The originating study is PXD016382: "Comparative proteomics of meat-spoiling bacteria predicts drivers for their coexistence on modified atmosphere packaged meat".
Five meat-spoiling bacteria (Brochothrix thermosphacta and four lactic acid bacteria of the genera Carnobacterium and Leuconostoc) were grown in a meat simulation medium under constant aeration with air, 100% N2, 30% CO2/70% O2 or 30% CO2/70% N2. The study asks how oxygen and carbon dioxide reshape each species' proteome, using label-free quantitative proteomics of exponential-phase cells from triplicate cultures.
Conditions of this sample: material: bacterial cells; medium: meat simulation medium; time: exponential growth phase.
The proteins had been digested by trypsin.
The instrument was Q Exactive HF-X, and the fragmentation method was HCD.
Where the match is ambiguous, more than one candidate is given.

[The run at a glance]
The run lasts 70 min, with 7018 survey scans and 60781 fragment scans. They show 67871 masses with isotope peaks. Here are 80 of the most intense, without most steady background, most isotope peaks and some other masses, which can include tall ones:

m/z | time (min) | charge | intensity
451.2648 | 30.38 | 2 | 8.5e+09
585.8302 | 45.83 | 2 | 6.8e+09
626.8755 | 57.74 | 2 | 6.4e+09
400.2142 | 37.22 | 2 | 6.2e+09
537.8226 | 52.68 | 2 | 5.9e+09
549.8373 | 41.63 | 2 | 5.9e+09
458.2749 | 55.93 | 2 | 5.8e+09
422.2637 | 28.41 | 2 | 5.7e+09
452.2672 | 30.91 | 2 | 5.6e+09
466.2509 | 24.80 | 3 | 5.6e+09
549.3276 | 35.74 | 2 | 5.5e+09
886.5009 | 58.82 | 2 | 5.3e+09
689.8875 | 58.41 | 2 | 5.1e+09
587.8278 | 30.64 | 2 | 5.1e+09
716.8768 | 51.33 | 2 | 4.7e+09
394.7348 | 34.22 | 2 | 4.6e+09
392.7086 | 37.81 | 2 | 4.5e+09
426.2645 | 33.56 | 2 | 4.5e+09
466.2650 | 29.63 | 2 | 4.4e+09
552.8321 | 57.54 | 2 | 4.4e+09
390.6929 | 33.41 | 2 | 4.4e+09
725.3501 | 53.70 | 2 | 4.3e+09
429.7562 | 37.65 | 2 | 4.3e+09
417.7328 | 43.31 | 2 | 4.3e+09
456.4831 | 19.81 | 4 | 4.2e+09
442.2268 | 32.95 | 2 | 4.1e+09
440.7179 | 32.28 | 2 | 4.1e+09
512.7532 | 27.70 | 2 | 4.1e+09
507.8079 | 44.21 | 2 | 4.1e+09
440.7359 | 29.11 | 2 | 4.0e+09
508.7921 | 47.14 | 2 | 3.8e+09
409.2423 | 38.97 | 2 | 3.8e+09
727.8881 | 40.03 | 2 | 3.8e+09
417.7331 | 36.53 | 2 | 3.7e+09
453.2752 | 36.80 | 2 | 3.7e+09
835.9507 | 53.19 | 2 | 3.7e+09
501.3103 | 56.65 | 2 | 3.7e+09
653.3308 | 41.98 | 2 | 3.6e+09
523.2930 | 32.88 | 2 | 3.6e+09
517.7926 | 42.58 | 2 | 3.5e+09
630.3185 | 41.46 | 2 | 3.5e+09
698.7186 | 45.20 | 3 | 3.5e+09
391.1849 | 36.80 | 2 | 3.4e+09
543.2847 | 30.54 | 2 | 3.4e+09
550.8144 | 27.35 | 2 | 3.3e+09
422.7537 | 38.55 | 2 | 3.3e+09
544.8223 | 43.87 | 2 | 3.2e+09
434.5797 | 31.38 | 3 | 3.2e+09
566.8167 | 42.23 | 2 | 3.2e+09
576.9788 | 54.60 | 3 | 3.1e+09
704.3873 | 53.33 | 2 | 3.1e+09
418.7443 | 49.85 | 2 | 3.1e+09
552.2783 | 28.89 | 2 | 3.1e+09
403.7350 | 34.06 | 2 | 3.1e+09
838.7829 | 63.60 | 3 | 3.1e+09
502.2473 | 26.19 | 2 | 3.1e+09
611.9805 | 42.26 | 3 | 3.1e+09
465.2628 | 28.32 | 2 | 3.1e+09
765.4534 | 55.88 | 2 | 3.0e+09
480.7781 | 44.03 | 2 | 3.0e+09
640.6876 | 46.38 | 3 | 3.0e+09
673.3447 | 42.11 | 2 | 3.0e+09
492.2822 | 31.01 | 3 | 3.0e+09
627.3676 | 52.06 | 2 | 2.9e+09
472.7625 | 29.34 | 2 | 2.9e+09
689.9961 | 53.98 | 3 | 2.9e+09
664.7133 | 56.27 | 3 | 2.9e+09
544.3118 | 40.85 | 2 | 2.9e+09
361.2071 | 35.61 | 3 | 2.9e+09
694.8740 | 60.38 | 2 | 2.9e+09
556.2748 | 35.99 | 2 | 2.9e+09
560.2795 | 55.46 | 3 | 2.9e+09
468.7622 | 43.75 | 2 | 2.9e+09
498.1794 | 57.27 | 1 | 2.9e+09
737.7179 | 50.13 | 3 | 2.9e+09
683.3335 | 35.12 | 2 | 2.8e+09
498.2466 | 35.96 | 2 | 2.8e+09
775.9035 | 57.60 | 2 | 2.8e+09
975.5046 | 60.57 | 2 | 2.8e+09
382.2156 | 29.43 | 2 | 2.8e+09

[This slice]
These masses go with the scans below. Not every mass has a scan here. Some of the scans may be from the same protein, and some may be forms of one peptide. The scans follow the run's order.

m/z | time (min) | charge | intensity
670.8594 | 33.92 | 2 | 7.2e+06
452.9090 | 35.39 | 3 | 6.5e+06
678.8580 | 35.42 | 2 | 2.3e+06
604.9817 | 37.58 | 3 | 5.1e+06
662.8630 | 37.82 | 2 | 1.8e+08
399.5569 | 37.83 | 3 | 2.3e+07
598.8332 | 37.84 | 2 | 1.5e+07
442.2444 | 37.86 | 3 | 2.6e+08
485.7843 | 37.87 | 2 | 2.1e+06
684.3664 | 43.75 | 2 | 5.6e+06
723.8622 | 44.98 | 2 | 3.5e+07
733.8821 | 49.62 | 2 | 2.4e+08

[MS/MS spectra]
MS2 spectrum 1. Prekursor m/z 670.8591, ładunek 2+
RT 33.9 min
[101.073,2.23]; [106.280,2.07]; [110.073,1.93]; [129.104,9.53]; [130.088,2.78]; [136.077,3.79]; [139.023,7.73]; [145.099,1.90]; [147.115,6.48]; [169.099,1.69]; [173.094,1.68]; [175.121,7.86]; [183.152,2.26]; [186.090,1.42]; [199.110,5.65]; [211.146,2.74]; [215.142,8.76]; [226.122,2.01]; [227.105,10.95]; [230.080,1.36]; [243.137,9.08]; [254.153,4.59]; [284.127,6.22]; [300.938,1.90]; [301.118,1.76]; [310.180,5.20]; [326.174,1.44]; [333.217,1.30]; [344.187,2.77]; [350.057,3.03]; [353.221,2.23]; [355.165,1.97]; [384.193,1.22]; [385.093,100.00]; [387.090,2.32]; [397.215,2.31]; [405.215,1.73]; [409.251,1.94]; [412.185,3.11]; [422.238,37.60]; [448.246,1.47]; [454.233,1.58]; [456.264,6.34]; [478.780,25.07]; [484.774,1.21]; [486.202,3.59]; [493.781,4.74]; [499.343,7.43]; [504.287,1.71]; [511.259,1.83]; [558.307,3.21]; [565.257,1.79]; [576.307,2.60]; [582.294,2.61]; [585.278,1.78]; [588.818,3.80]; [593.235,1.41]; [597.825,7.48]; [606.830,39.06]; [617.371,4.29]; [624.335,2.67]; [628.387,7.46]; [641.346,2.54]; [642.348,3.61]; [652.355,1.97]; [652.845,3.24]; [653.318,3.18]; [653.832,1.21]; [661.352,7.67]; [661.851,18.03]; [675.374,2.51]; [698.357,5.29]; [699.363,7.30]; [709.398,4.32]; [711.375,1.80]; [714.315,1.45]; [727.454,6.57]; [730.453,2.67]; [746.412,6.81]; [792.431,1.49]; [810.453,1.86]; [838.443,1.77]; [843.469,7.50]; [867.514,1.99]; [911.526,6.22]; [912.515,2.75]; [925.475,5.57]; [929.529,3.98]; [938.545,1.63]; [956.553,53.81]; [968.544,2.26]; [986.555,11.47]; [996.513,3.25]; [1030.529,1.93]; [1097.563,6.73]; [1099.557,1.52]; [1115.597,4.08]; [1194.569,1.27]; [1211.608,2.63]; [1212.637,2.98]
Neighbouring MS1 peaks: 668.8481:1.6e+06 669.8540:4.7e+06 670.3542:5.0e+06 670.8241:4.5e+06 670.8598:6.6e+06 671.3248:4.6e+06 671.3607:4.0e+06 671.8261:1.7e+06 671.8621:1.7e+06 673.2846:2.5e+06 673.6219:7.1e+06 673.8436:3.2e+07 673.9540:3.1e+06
Sequence: GAPEGW(+15.99)VEPVKR - 90%
From: Large ribosomal subunit protein uL16 (rplP, A0AB35G080)
Annotation: 175.121 y1, 499.343 y4, 628.387 y5, 727.454 y6, 929.529 y7, 986.555 y8, 493.781 y8(2+), 1115.597 y9, 558.307 y9(2+), 606.830 y10(2+), 642.348 y11(2+), 226.122 b3, 355.165 b4, 412.185 b5, 911.526 y7-18, 456.264 y7-18(2+), 968.544 y8-18, 484.774 y8-18(2+), 597.825 y10-18(2+), 101.073 a2, 384.193 a5, 661.851 precursor-18(2+), 284.127 int(PEG), 326.174 int(VEP), 486.202 int(PEGW(+15.99)), 585.278 int(PEGW(+15.99)V), 714.315 int(PEGW(+15.99)VE)

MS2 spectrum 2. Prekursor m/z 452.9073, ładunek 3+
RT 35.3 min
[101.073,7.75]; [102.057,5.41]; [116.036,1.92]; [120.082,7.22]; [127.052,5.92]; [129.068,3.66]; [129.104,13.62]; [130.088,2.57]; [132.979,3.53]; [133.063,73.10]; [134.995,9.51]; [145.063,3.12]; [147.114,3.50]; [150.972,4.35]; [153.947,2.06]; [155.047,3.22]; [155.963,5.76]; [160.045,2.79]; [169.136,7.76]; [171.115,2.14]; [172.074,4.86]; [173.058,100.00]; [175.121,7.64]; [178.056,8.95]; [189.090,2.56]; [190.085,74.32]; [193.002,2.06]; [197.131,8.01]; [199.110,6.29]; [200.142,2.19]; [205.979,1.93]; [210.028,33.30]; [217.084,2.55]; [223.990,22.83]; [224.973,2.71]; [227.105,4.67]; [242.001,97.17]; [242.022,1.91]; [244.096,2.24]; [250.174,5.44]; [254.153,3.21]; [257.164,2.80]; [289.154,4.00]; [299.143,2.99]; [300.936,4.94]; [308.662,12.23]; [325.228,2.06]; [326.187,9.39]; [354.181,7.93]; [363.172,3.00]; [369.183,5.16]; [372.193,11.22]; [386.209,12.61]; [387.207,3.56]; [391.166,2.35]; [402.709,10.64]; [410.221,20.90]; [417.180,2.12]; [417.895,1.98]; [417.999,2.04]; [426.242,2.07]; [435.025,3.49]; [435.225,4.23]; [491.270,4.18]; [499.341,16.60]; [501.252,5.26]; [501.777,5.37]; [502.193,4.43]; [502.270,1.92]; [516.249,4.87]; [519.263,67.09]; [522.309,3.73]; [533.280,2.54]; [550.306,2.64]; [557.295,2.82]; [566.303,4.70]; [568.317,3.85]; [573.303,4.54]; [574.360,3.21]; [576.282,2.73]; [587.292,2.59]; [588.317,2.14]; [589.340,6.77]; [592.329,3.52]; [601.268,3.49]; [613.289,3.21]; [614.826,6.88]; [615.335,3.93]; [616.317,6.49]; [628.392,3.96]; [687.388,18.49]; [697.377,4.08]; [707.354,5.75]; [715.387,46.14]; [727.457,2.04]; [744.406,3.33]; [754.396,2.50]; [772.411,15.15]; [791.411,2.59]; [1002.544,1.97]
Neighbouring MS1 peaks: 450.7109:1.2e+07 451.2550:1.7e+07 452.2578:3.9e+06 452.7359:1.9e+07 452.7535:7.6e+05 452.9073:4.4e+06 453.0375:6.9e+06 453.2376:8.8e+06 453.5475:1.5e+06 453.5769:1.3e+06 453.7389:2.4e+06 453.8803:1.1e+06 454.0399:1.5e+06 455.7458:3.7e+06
Sequence: GAPEGW(+31.99)VEPVKR - 40%; or other - 60%
From: Large ribosomal subunit protein uL16 (rplP, A0AB35G080), if the peptide is right
Annotation: 175.121 y1, 499.341 y4, 250.174 y4(2+), 628.392 y5, 727.457 y6, 1002.544 y8, 501.777 y8(2+), 566.303 y9(2+), 614.826 y10(2+), 410.221 y10(3+), 129.068 b2, 557.295 y9-18(2+), 101.073 a2, 102.057 imm. E

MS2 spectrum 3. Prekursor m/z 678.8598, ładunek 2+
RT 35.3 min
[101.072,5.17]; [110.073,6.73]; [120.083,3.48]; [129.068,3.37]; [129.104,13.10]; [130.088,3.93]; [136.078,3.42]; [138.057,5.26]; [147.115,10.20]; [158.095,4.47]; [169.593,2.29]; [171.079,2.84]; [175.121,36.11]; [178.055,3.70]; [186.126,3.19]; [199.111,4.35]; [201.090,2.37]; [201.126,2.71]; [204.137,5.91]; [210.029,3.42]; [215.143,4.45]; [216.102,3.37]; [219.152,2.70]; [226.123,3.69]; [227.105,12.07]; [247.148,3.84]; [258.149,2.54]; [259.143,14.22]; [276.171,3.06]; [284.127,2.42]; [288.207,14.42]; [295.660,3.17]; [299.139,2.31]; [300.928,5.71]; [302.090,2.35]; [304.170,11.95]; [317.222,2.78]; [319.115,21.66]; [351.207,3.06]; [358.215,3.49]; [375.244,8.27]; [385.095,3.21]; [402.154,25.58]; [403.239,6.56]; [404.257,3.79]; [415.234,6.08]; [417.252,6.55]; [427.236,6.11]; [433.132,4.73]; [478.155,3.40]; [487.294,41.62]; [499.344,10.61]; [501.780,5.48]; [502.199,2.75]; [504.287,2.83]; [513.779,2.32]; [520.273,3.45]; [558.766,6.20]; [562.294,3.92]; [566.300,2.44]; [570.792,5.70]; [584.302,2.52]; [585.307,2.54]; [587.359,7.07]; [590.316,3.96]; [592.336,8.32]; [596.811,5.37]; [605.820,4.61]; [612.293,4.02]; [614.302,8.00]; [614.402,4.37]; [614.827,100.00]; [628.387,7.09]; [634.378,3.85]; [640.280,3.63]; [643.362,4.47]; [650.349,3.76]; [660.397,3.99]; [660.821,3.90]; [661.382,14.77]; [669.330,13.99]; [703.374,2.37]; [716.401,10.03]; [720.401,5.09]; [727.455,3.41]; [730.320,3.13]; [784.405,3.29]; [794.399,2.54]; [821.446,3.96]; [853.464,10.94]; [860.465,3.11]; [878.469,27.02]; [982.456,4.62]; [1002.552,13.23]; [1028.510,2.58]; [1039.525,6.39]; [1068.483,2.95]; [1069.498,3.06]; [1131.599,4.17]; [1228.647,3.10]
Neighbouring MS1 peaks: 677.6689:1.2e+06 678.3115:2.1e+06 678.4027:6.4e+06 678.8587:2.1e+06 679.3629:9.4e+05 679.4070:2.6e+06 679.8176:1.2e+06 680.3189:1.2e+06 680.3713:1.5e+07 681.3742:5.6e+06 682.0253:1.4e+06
Compared with scan 1, this peptide measures about 16.00 Da heavier. Shared peaks include scan 1's b3, y1, y4, y5 and y6. Moved by the same mass, divided by the ion's charge: scan 1's y8 to 1002.552, y8(2+) to 501.780, y9 to 1131.599, y9(2+) to 566.300, y10(2+) to 614.827.
Sequence: GAPEGW(+31.99)VEPVKR - 90%
From: Large ribosomal subunit protein uL16 (rplP, A0AB35G080)
Annotation: 175.121 y1, 499.344 y4, 628.387 y5, 727.455 y6, 1002.552 y8, 501.780 y8(2+), 1131.599 y9, 566.300 y9(2+), 1228.647 y10, 614.827 y10(2+), 650.349 y11(2+), 129.068 b2, 226.123 b3, 158.095 y1-17, 605.820 y10-18(2+), 101.072 a2, 284.127 int(PEG), 502.199 int(PEGW(+31.99)), 730.320 int(PEGW(+31.99)VE)

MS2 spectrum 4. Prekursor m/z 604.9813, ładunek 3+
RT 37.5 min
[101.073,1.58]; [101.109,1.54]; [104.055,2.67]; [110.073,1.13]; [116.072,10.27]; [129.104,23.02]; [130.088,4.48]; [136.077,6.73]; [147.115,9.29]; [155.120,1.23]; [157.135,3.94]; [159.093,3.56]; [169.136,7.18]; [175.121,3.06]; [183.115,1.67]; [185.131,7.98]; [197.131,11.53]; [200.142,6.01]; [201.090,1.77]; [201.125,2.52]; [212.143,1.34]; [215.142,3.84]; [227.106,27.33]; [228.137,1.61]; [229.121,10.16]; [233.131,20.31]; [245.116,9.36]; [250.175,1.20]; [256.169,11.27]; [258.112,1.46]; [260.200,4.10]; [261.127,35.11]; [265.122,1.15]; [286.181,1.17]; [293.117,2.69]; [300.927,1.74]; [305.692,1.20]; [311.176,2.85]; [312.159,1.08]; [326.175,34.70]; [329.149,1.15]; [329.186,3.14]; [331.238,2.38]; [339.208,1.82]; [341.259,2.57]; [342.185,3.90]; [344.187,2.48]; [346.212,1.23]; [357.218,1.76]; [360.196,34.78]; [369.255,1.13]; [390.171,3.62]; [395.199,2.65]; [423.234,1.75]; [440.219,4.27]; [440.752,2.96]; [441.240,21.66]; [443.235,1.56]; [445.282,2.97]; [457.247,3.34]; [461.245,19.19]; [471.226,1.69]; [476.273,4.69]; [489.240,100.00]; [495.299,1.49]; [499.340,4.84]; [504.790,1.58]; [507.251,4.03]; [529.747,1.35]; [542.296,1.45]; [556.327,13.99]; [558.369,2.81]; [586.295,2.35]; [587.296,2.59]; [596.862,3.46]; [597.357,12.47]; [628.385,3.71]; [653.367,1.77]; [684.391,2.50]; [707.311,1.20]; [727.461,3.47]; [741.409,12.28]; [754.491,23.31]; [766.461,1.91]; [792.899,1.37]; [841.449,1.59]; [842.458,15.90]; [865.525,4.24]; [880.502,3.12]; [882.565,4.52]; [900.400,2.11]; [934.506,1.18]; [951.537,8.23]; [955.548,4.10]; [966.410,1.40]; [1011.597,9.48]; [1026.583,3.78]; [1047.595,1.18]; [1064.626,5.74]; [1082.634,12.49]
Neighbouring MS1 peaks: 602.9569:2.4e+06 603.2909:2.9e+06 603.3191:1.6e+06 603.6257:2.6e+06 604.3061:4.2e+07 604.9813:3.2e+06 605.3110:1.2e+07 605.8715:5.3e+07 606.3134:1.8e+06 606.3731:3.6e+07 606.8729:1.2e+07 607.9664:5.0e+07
Sequence: MGN(+0.98)GKGAPEGWVEPVKR - 40%; or other - 60%
From: Large ribosomal subunit protein uL16 (rplP, A0AB35G080), if the peptide is right
Annotation: 175.121 y1, 499.340 y4, 250.175 y4(2+), 628.385 y5, 727.461 y6, 542.296 y15(3+), 841.449 y16(2+), 245.116 b5(2+), 900.400 b10, 305.692 y5-18(2+), 101.109 imm. K, 104.055 imm. M, 159.093 imm. W

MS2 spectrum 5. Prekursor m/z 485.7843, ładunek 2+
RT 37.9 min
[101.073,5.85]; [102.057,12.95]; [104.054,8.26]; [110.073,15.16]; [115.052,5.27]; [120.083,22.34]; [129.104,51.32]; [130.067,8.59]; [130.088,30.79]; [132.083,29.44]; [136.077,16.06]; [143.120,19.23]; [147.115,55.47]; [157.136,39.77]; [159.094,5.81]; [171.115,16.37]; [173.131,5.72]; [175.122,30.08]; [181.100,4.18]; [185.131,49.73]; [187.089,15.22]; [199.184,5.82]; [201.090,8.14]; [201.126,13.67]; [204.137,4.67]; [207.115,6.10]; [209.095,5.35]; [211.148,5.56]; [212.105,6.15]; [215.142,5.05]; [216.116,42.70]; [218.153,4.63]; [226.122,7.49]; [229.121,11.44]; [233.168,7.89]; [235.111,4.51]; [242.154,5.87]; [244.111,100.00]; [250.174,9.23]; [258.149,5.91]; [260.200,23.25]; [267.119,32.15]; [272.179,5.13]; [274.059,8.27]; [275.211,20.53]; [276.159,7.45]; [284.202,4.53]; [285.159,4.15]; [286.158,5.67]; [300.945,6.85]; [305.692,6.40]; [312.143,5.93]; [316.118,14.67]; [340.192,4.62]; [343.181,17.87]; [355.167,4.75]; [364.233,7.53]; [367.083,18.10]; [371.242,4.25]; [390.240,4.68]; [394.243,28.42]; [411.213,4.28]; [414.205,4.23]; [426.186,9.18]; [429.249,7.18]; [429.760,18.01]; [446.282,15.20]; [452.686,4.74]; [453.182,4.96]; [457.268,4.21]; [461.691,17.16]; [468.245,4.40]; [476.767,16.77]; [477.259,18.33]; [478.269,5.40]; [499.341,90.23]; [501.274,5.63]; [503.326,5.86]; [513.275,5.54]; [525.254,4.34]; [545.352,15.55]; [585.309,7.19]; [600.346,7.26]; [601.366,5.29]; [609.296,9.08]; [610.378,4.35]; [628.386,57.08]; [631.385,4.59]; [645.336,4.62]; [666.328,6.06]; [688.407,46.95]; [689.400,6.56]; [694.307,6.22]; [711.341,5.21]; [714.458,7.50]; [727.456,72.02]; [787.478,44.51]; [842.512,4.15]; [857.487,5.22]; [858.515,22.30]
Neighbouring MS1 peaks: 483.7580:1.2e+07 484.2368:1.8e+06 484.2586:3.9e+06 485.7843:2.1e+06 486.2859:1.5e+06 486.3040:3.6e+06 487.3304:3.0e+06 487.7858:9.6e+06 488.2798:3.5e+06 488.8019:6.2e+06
Compared with scan 1, this peptide measures about 370.15 Da lighter. Shared peaks include scan 1's y1, y4, y5 and y6. Shifted by that mass, divided by the ion's charge: scan 1's y11(2+) to 457.268 (y7(2+) here).
Sequence: GWVEPVKR - 95%
From: Large ribosomal subunit protein uL16 (rplP, A0AB35G080)
Annotation: 175.122 y1, 499.341 y4, 250.174 y4(2+), 628.386 y5, 727.456 y6, 364.233 y6(2+), 457.268 y7(2+), 244.111 b2, 343.181 b3, 610.378 y5-18, 305.692 y5-18(2+), 216.116 a2, 102.057 imm. E, 159.094 imm. W

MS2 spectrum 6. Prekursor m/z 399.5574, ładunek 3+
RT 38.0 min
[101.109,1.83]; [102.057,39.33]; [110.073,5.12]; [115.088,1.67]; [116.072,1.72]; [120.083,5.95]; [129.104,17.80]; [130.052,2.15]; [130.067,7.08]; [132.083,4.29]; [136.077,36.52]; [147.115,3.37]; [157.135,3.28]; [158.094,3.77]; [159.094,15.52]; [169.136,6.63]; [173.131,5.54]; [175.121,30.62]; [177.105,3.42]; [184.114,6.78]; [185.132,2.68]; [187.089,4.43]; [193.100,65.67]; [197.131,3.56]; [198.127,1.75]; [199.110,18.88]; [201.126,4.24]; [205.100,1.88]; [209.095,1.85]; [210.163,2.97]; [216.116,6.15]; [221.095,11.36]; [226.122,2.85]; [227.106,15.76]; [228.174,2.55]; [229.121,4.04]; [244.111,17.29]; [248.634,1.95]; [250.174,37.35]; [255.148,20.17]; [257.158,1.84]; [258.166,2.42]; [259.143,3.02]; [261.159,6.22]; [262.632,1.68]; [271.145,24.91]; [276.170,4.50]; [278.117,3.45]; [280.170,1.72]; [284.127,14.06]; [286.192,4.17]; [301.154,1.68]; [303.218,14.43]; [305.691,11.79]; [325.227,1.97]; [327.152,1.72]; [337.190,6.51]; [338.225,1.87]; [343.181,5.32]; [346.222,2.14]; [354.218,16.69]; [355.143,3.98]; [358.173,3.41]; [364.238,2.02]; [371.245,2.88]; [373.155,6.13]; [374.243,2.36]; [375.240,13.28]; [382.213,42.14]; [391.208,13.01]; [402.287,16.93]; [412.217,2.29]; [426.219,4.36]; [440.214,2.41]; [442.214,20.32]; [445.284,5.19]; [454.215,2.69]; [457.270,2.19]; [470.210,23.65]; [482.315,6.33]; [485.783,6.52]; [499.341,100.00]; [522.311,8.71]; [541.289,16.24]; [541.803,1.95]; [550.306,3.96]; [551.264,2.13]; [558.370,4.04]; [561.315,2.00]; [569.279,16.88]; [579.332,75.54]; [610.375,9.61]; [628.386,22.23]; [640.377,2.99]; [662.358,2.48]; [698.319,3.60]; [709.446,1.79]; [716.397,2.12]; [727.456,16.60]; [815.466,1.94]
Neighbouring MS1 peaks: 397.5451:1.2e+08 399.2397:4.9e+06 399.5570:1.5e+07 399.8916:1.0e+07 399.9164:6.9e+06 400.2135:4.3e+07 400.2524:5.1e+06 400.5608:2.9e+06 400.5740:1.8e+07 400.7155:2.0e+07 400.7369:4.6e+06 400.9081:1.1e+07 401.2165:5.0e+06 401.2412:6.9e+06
Against scan 5, the neutral mass is about 226.10 Da heavier. Shared peaks include that scan's y1, y4, y4(2+), y5, y6 and y7(2+). Shifted by that mass: that scan's b2 to 470.210 (b4 here), b3 to 569.279 (b5 here).
Sequence: PEGWVEPVKR - 99%
From: Large ribosomal subunit protein uL16 (rplP, A0AB35G080)
Annotation: 175.121 y1, 303.218 y2, 402.287 y3, 499.341 y4, 250.174 y4(2+), 628.386 y5, 727.456 y6, 457.270 y7(2+), 485.783 y8(2+), 550.306 y9(2+), 227.106 b2, 284.127 b3, 470.210 b4, 569.279 b5, 698.319 b6, 158.094 y1-17, 286.192 y2-17, 482.315 y4-17, 610.375 y5-18, 305.691 y5-18(2+), 709.446 y6-18, 209.095 b2-18, 551.264 b5-18, 199.110 a2, 442.214 a4, 169.136 int(PV-28), 197.131 int(PV), 201.126 int(VE-28), 216.116 int(GW-28), 228.174 int(VK), 229.121 int(VE), 244.111 int(GW), 325.227 int(PVK), 343.181 int(GWV), 355.143 int(EGW-18), 373.155 int(EGW), 101.109 imm. K, 102.057 imm. E, 159.094 imm. W

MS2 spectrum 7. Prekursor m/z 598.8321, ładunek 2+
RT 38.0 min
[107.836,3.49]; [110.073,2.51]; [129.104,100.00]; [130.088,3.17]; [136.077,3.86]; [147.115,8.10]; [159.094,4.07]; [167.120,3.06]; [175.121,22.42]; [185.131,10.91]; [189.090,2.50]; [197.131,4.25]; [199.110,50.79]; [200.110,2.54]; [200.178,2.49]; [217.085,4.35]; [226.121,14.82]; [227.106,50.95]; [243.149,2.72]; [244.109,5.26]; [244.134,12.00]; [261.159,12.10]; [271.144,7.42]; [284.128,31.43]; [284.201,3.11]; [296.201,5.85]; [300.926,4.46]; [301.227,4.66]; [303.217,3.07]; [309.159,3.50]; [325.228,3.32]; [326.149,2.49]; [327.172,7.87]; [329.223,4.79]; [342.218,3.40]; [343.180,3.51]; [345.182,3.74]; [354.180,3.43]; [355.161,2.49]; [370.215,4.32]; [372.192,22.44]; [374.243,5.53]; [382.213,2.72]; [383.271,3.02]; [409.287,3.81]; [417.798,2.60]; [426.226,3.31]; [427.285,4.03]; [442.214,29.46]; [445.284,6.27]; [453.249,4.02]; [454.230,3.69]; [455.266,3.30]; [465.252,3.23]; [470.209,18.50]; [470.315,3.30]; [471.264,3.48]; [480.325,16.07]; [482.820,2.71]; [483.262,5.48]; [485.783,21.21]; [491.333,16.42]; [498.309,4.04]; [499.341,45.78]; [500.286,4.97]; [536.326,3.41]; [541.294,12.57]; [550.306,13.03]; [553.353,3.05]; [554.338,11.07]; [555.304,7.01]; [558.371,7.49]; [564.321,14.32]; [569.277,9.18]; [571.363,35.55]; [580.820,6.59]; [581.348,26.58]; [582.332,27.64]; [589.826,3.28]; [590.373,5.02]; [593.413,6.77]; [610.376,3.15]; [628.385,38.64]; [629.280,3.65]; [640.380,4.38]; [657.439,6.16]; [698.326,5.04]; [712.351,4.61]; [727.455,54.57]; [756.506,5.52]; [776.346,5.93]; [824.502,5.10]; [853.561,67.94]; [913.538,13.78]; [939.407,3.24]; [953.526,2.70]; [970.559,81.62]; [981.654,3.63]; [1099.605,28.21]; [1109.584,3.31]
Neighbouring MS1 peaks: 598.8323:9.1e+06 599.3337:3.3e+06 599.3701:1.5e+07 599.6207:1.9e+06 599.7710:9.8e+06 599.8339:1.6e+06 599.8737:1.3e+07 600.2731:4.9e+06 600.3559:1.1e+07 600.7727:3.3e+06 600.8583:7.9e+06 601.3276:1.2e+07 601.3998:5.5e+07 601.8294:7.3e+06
Same neutral mass as scan 6, at another charge and at about the same time. The peaks in common include that scan's b6, y1, y2, y4, y5, y6, y8(2+) and y9(2+).
Sequence: PEGWVEPVKR - 99%
From: Large ribosomal subunit protein uL16 (rplP, A0AB35G080)
Annotation: 175.121 y1, 303.217 y2, 499.341 y4, 628.385 y5, 727.455 y6, 913.538 y7, 970.559 y8, 485.783 y8(2+), 1099.605 y9, 550.306 y9(2+), 227.106 b2, 284.128 b3, 470.209 b4, 569.277 b5, 698.326 b6, 610.376 y5-18, 953.526 y8-17, 541.294 y9-18(2+), 199.110 a2, 442.214 a4, 589.826 precursor-18(2+), 197.131 int(PV), 325.228 int(PVK), 343.180 int(GWV), 159.094 imm. W

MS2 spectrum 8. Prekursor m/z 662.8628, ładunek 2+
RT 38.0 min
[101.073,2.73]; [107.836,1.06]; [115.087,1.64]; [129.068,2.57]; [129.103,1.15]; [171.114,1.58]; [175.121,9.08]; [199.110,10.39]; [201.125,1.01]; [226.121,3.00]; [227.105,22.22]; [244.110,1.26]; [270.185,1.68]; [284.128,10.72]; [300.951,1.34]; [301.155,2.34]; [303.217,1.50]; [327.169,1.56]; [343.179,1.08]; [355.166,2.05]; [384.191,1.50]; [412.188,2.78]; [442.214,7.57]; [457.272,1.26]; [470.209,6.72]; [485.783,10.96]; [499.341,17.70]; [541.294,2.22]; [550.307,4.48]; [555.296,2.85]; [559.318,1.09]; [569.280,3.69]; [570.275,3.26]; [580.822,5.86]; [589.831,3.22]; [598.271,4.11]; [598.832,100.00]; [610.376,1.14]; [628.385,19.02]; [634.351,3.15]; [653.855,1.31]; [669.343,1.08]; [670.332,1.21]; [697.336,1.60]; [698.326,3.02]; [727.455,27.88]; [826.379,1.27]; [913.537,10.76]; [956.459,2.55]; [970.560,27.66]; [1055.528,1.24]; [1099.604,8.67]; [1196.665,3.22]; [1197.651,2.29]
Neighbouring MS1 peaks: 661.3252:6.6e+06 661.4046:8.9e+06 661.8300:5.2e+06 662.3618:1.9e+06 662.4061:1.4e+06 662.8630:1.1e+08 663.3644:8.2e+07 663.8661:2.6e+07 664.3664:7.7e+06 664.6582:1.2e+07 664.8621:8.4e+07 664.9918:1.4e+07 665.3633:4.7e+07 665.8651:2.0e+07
Against scan 1, this peptide measures about 15.99 Da lighter. Shared peaks include scan 1's b3, b4, b5, y1, y4, y5 and y6. Moved by the same mass, divided by the ion's charge: scan 1's y7 to 913.537, y8 to 970.560, y8(2+) to 485.783, y9 to 1099.604, y9(2+) to 550.307.
Sequence: GAPEGWVEPVKR - 99%
From: Large ribosomal subunit protein uL16 (rplP, A0AB35G080)
Annotation: 175.121 y1, 303.217 y2, 499.341 y4, 628.385 y5, 727.455 y6, 913.537 y7, 457.272 y7(2+), 970.560 y8, 485.783 y8(2+), 1099.604 y9, 550.307 y9(2+), 1196.665 y10, 598.832 y10(2+), 634.351 y11(2+), 129.068 b2, 226.121 b3, 355.166 b4, 412.188 b5, 598.271 b6, 697.336 b7, 826.379 b8, 610.376 y5-18, 589.831 y10-18(2+), 101.073 a2, 327.169 a4, 384.191 a5, 570.275 a6, 669.343 a7, 653.855 precursor-18(2+), 199.110 int(PE-28), 227.105 int(PE), 244.110 int(GW), 284.128 int(PEG), 343.179 int(GWV), 470.209 int(PEGW), 569.280 int(PEGWV), 698.326 int(PEGWVE)

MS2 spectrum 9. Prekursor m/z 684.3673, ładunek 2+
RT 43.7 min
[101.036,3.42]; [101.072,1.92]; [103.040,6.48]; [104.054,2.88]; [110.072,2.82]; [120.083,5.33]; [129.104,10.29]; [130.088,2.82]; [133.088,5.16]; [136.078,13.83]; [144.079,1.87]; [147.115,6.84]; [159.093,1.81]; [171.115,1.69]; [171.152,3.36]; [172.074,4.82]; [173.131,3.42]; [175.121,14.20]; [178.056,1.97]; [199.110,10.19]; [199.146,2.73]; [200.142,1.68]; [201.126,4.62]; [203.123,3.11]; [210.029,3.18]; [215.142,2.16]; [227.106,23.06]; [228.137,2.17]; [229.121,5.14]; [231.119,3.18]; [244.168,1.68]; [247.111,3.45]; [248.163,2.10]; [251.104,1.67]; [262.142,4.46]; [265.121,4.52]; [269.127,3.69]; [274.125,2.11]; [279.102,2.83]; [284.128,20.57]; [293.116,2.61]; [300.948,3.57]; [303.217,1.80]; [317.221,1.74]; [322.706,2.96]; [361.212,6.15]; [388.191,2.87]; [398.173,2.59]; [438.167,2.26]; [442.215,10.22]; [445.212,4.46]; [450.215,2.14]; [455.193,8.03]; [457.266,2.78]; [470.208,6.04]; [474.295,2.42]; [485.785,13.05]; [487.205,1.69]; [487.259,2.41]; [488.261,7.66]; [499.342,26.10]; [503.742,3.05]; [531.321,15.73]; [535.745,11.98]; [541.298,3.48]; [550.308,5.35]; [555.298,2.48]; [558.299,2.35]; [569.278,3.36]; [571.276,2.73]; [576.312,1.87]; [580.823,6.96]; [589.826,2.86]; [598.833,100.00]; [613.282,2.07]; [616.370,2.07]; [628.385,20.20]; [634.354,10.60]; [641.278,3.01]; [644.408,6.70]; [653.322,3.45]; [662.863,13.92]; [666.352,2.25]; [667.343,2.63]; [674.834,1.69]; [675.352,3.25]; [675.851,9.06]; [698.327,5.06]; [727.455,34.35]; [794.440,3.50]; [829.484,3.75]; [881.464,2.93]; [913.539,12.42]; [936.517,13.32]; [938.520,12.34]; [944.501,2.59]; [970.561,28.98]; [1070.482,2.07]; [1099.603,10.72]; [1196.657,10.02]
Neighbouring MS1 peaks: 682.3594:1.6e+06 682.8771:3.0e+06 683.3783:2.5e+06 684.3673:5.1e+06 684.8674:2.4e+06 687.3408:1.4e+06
Against scan 8, the neutral mass is about 43.01 Da heavier. Recurring here: scan 8's y7, y8, y8(2+), y9, y9(2+), y10, y10(2+) and y11(2+). Shifted by that mass: scan 8's b2 to 172.074, b3 to 269.127, b4 to 398.173, b5 to 455.193, b6 to 641.278.
Sequence: (+43.01)-GAPEGWVEPVKR - 85%; or other - 15%
From: Large ribosomal subunit protein uL16 (rplP, A0AB35G080)
Annotation: 175.121 y1, 303.217 y2, 499.342 y4, 628.385 y5, 727.455 y6, 913.539 y7, 970.561 y8, 485.785 y8(2+), 1099.603 y9, 550.308 y9(2+), 1196.657 y10, 598.833 y10(2+), 634.354 y11(2+), 101.036 b1, 172.074 b2, 269.127 b3, 398.173 b4, 455.193 b5, 641.278 b6, 541.298 y9-18(2+), 589.826 y10-18(2+), 144.079 a2, 613.282 a6, 675.851 precursor-17(2+), 199.110 int(PE-28), 201.126 int(VE-28), 227.106 int(PE), 229.121 int(VE), 284.128 int(PEG), 470.208 int(PEGW), 569.278 int(PEGWV), 698.327 int(PEGWVE), 159.093 imm. W

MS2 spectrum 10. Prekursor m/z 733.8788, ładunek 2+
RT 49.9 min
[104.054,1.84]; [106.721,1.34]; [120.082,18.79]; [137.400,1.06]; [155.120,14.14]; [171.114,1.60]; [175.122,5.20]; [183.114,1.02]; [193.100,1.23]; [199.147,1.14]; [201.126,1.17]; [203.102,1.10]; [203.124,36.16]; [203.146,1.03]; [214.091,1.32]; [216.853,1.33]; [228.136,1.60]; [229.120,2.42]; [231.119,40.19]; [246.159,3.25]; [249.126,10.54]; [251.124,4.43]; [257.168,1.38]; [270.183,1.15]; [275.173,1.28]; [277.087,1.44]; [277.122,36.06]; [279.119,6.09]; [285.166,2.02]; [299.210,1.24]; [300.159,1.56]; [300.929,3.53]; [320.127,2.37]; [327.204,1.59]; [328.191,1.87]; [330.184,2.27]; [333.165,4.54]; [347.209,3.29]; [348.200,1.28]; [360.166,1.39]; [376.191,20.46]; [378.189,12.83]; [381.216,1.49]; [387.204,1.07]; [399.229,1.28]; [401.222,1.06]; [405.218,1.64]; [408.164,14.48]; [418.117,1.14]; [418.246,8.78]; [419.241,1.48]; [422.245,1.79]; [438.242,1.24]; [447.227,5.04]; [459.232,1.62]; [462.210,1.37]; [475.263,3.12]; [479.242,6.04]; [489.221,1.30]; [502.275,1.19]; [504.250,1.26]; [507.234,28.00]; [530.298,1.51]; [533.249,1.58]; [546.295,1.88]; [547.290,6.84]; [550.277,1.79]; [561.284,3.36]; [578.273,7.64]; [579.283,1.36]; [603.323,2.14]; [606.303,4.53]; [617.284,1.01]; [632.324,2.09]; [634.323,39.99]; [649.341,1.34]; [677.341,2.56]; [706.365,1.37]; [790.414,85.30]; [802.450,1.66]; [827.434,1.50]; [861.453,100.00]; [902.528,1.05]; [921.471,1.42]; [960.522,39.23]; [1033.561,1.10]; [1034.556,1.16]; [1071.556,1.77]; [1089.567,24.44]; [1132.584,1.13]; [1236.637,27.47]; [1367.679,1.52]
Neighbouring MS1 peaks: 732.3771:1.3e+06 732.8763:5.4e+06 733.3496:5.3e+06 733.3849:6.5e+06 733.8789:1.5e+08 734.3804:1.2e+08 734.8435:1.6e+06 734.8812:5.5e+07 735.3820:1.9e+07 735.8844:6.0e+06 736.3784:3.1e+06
Sequence: VMFEVAGVSEATAR - 99%
From: Large ribosomal subunit protein uL16 (rplP, A0AB35G080)
Annotation: 175.122 y1, 246.159 y2, 347.209 y3, 418.246 y4, 547.290 y5, 634.323 y6, 790.414 y8, 861.453 y9, 960.522 y10, 1089.567 y11, 1236.637 y12, 1367.679 y13, 231.119 b2, 378.189 b3, 507.234 b4, 606.303 b5, 677.341 b6, 330.184 y3-17, 401.222 y4-17, 1071.556 y11-18, 489.221 b4-18, 203.124 a2, 649.341 a6, 171.114 int(VA), 201.126 int(EV-28), 228.136 int(VAG), 229.120 int(EV), 249.126 int(FE-28), 251.124 int(MF-28), 277.122 int(FE), 279.119 int(MF), 300.159 int(EVA), 327.204 int(VAGV), 376.191 int(FEV), 408.164 int(MFE), 447.227 int(FEVA), 104.054 imm. M, 120.082 imm. F

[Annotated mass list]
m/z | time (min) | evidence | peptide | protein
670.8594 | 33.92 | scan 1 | GAPEGW(+15.99)VEPVKR | rplP
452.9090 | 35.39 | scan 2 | GAPEGW(+31.99)VEPVKR (only a guess) | rplP, if the peptide is right
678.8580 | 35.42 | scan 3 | GAPEGW(+31.99)VEPVKR | rplP
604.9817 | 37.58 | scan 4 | MGN(+0.98)GKGAPEGWVEPVKR (only a guess) | rplP, if the peptide is right
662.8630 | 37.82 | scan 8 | GAPEGWVEPVKR | rplP
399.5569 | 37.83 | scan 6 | PEGWVEPVKR | rplP
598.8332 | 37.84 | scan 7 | PEGWVEPVKR | rplP
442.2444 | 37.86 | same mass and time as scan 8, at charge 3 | GAPEGWVEPVKR | rplP
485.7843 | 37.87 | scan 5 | GWVEPVKR | rplP
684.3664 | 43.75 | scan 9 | (+43.01)-GAPEGWVEPVKR | rplP
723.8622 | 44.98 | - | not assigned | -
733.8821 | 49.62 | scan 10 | VMFEVAGVSEATAR | rplP

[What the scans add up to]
- Scans 1, 3, 5, 6, 7, 8, 9 and 10: 4 peptides of Large ribosomal subunit protein uL16 (rplP, A0AB35G080). These scans cover residues 88-99 and 102-115 of its 137 residues. Scans 2 and 4 may belong here too.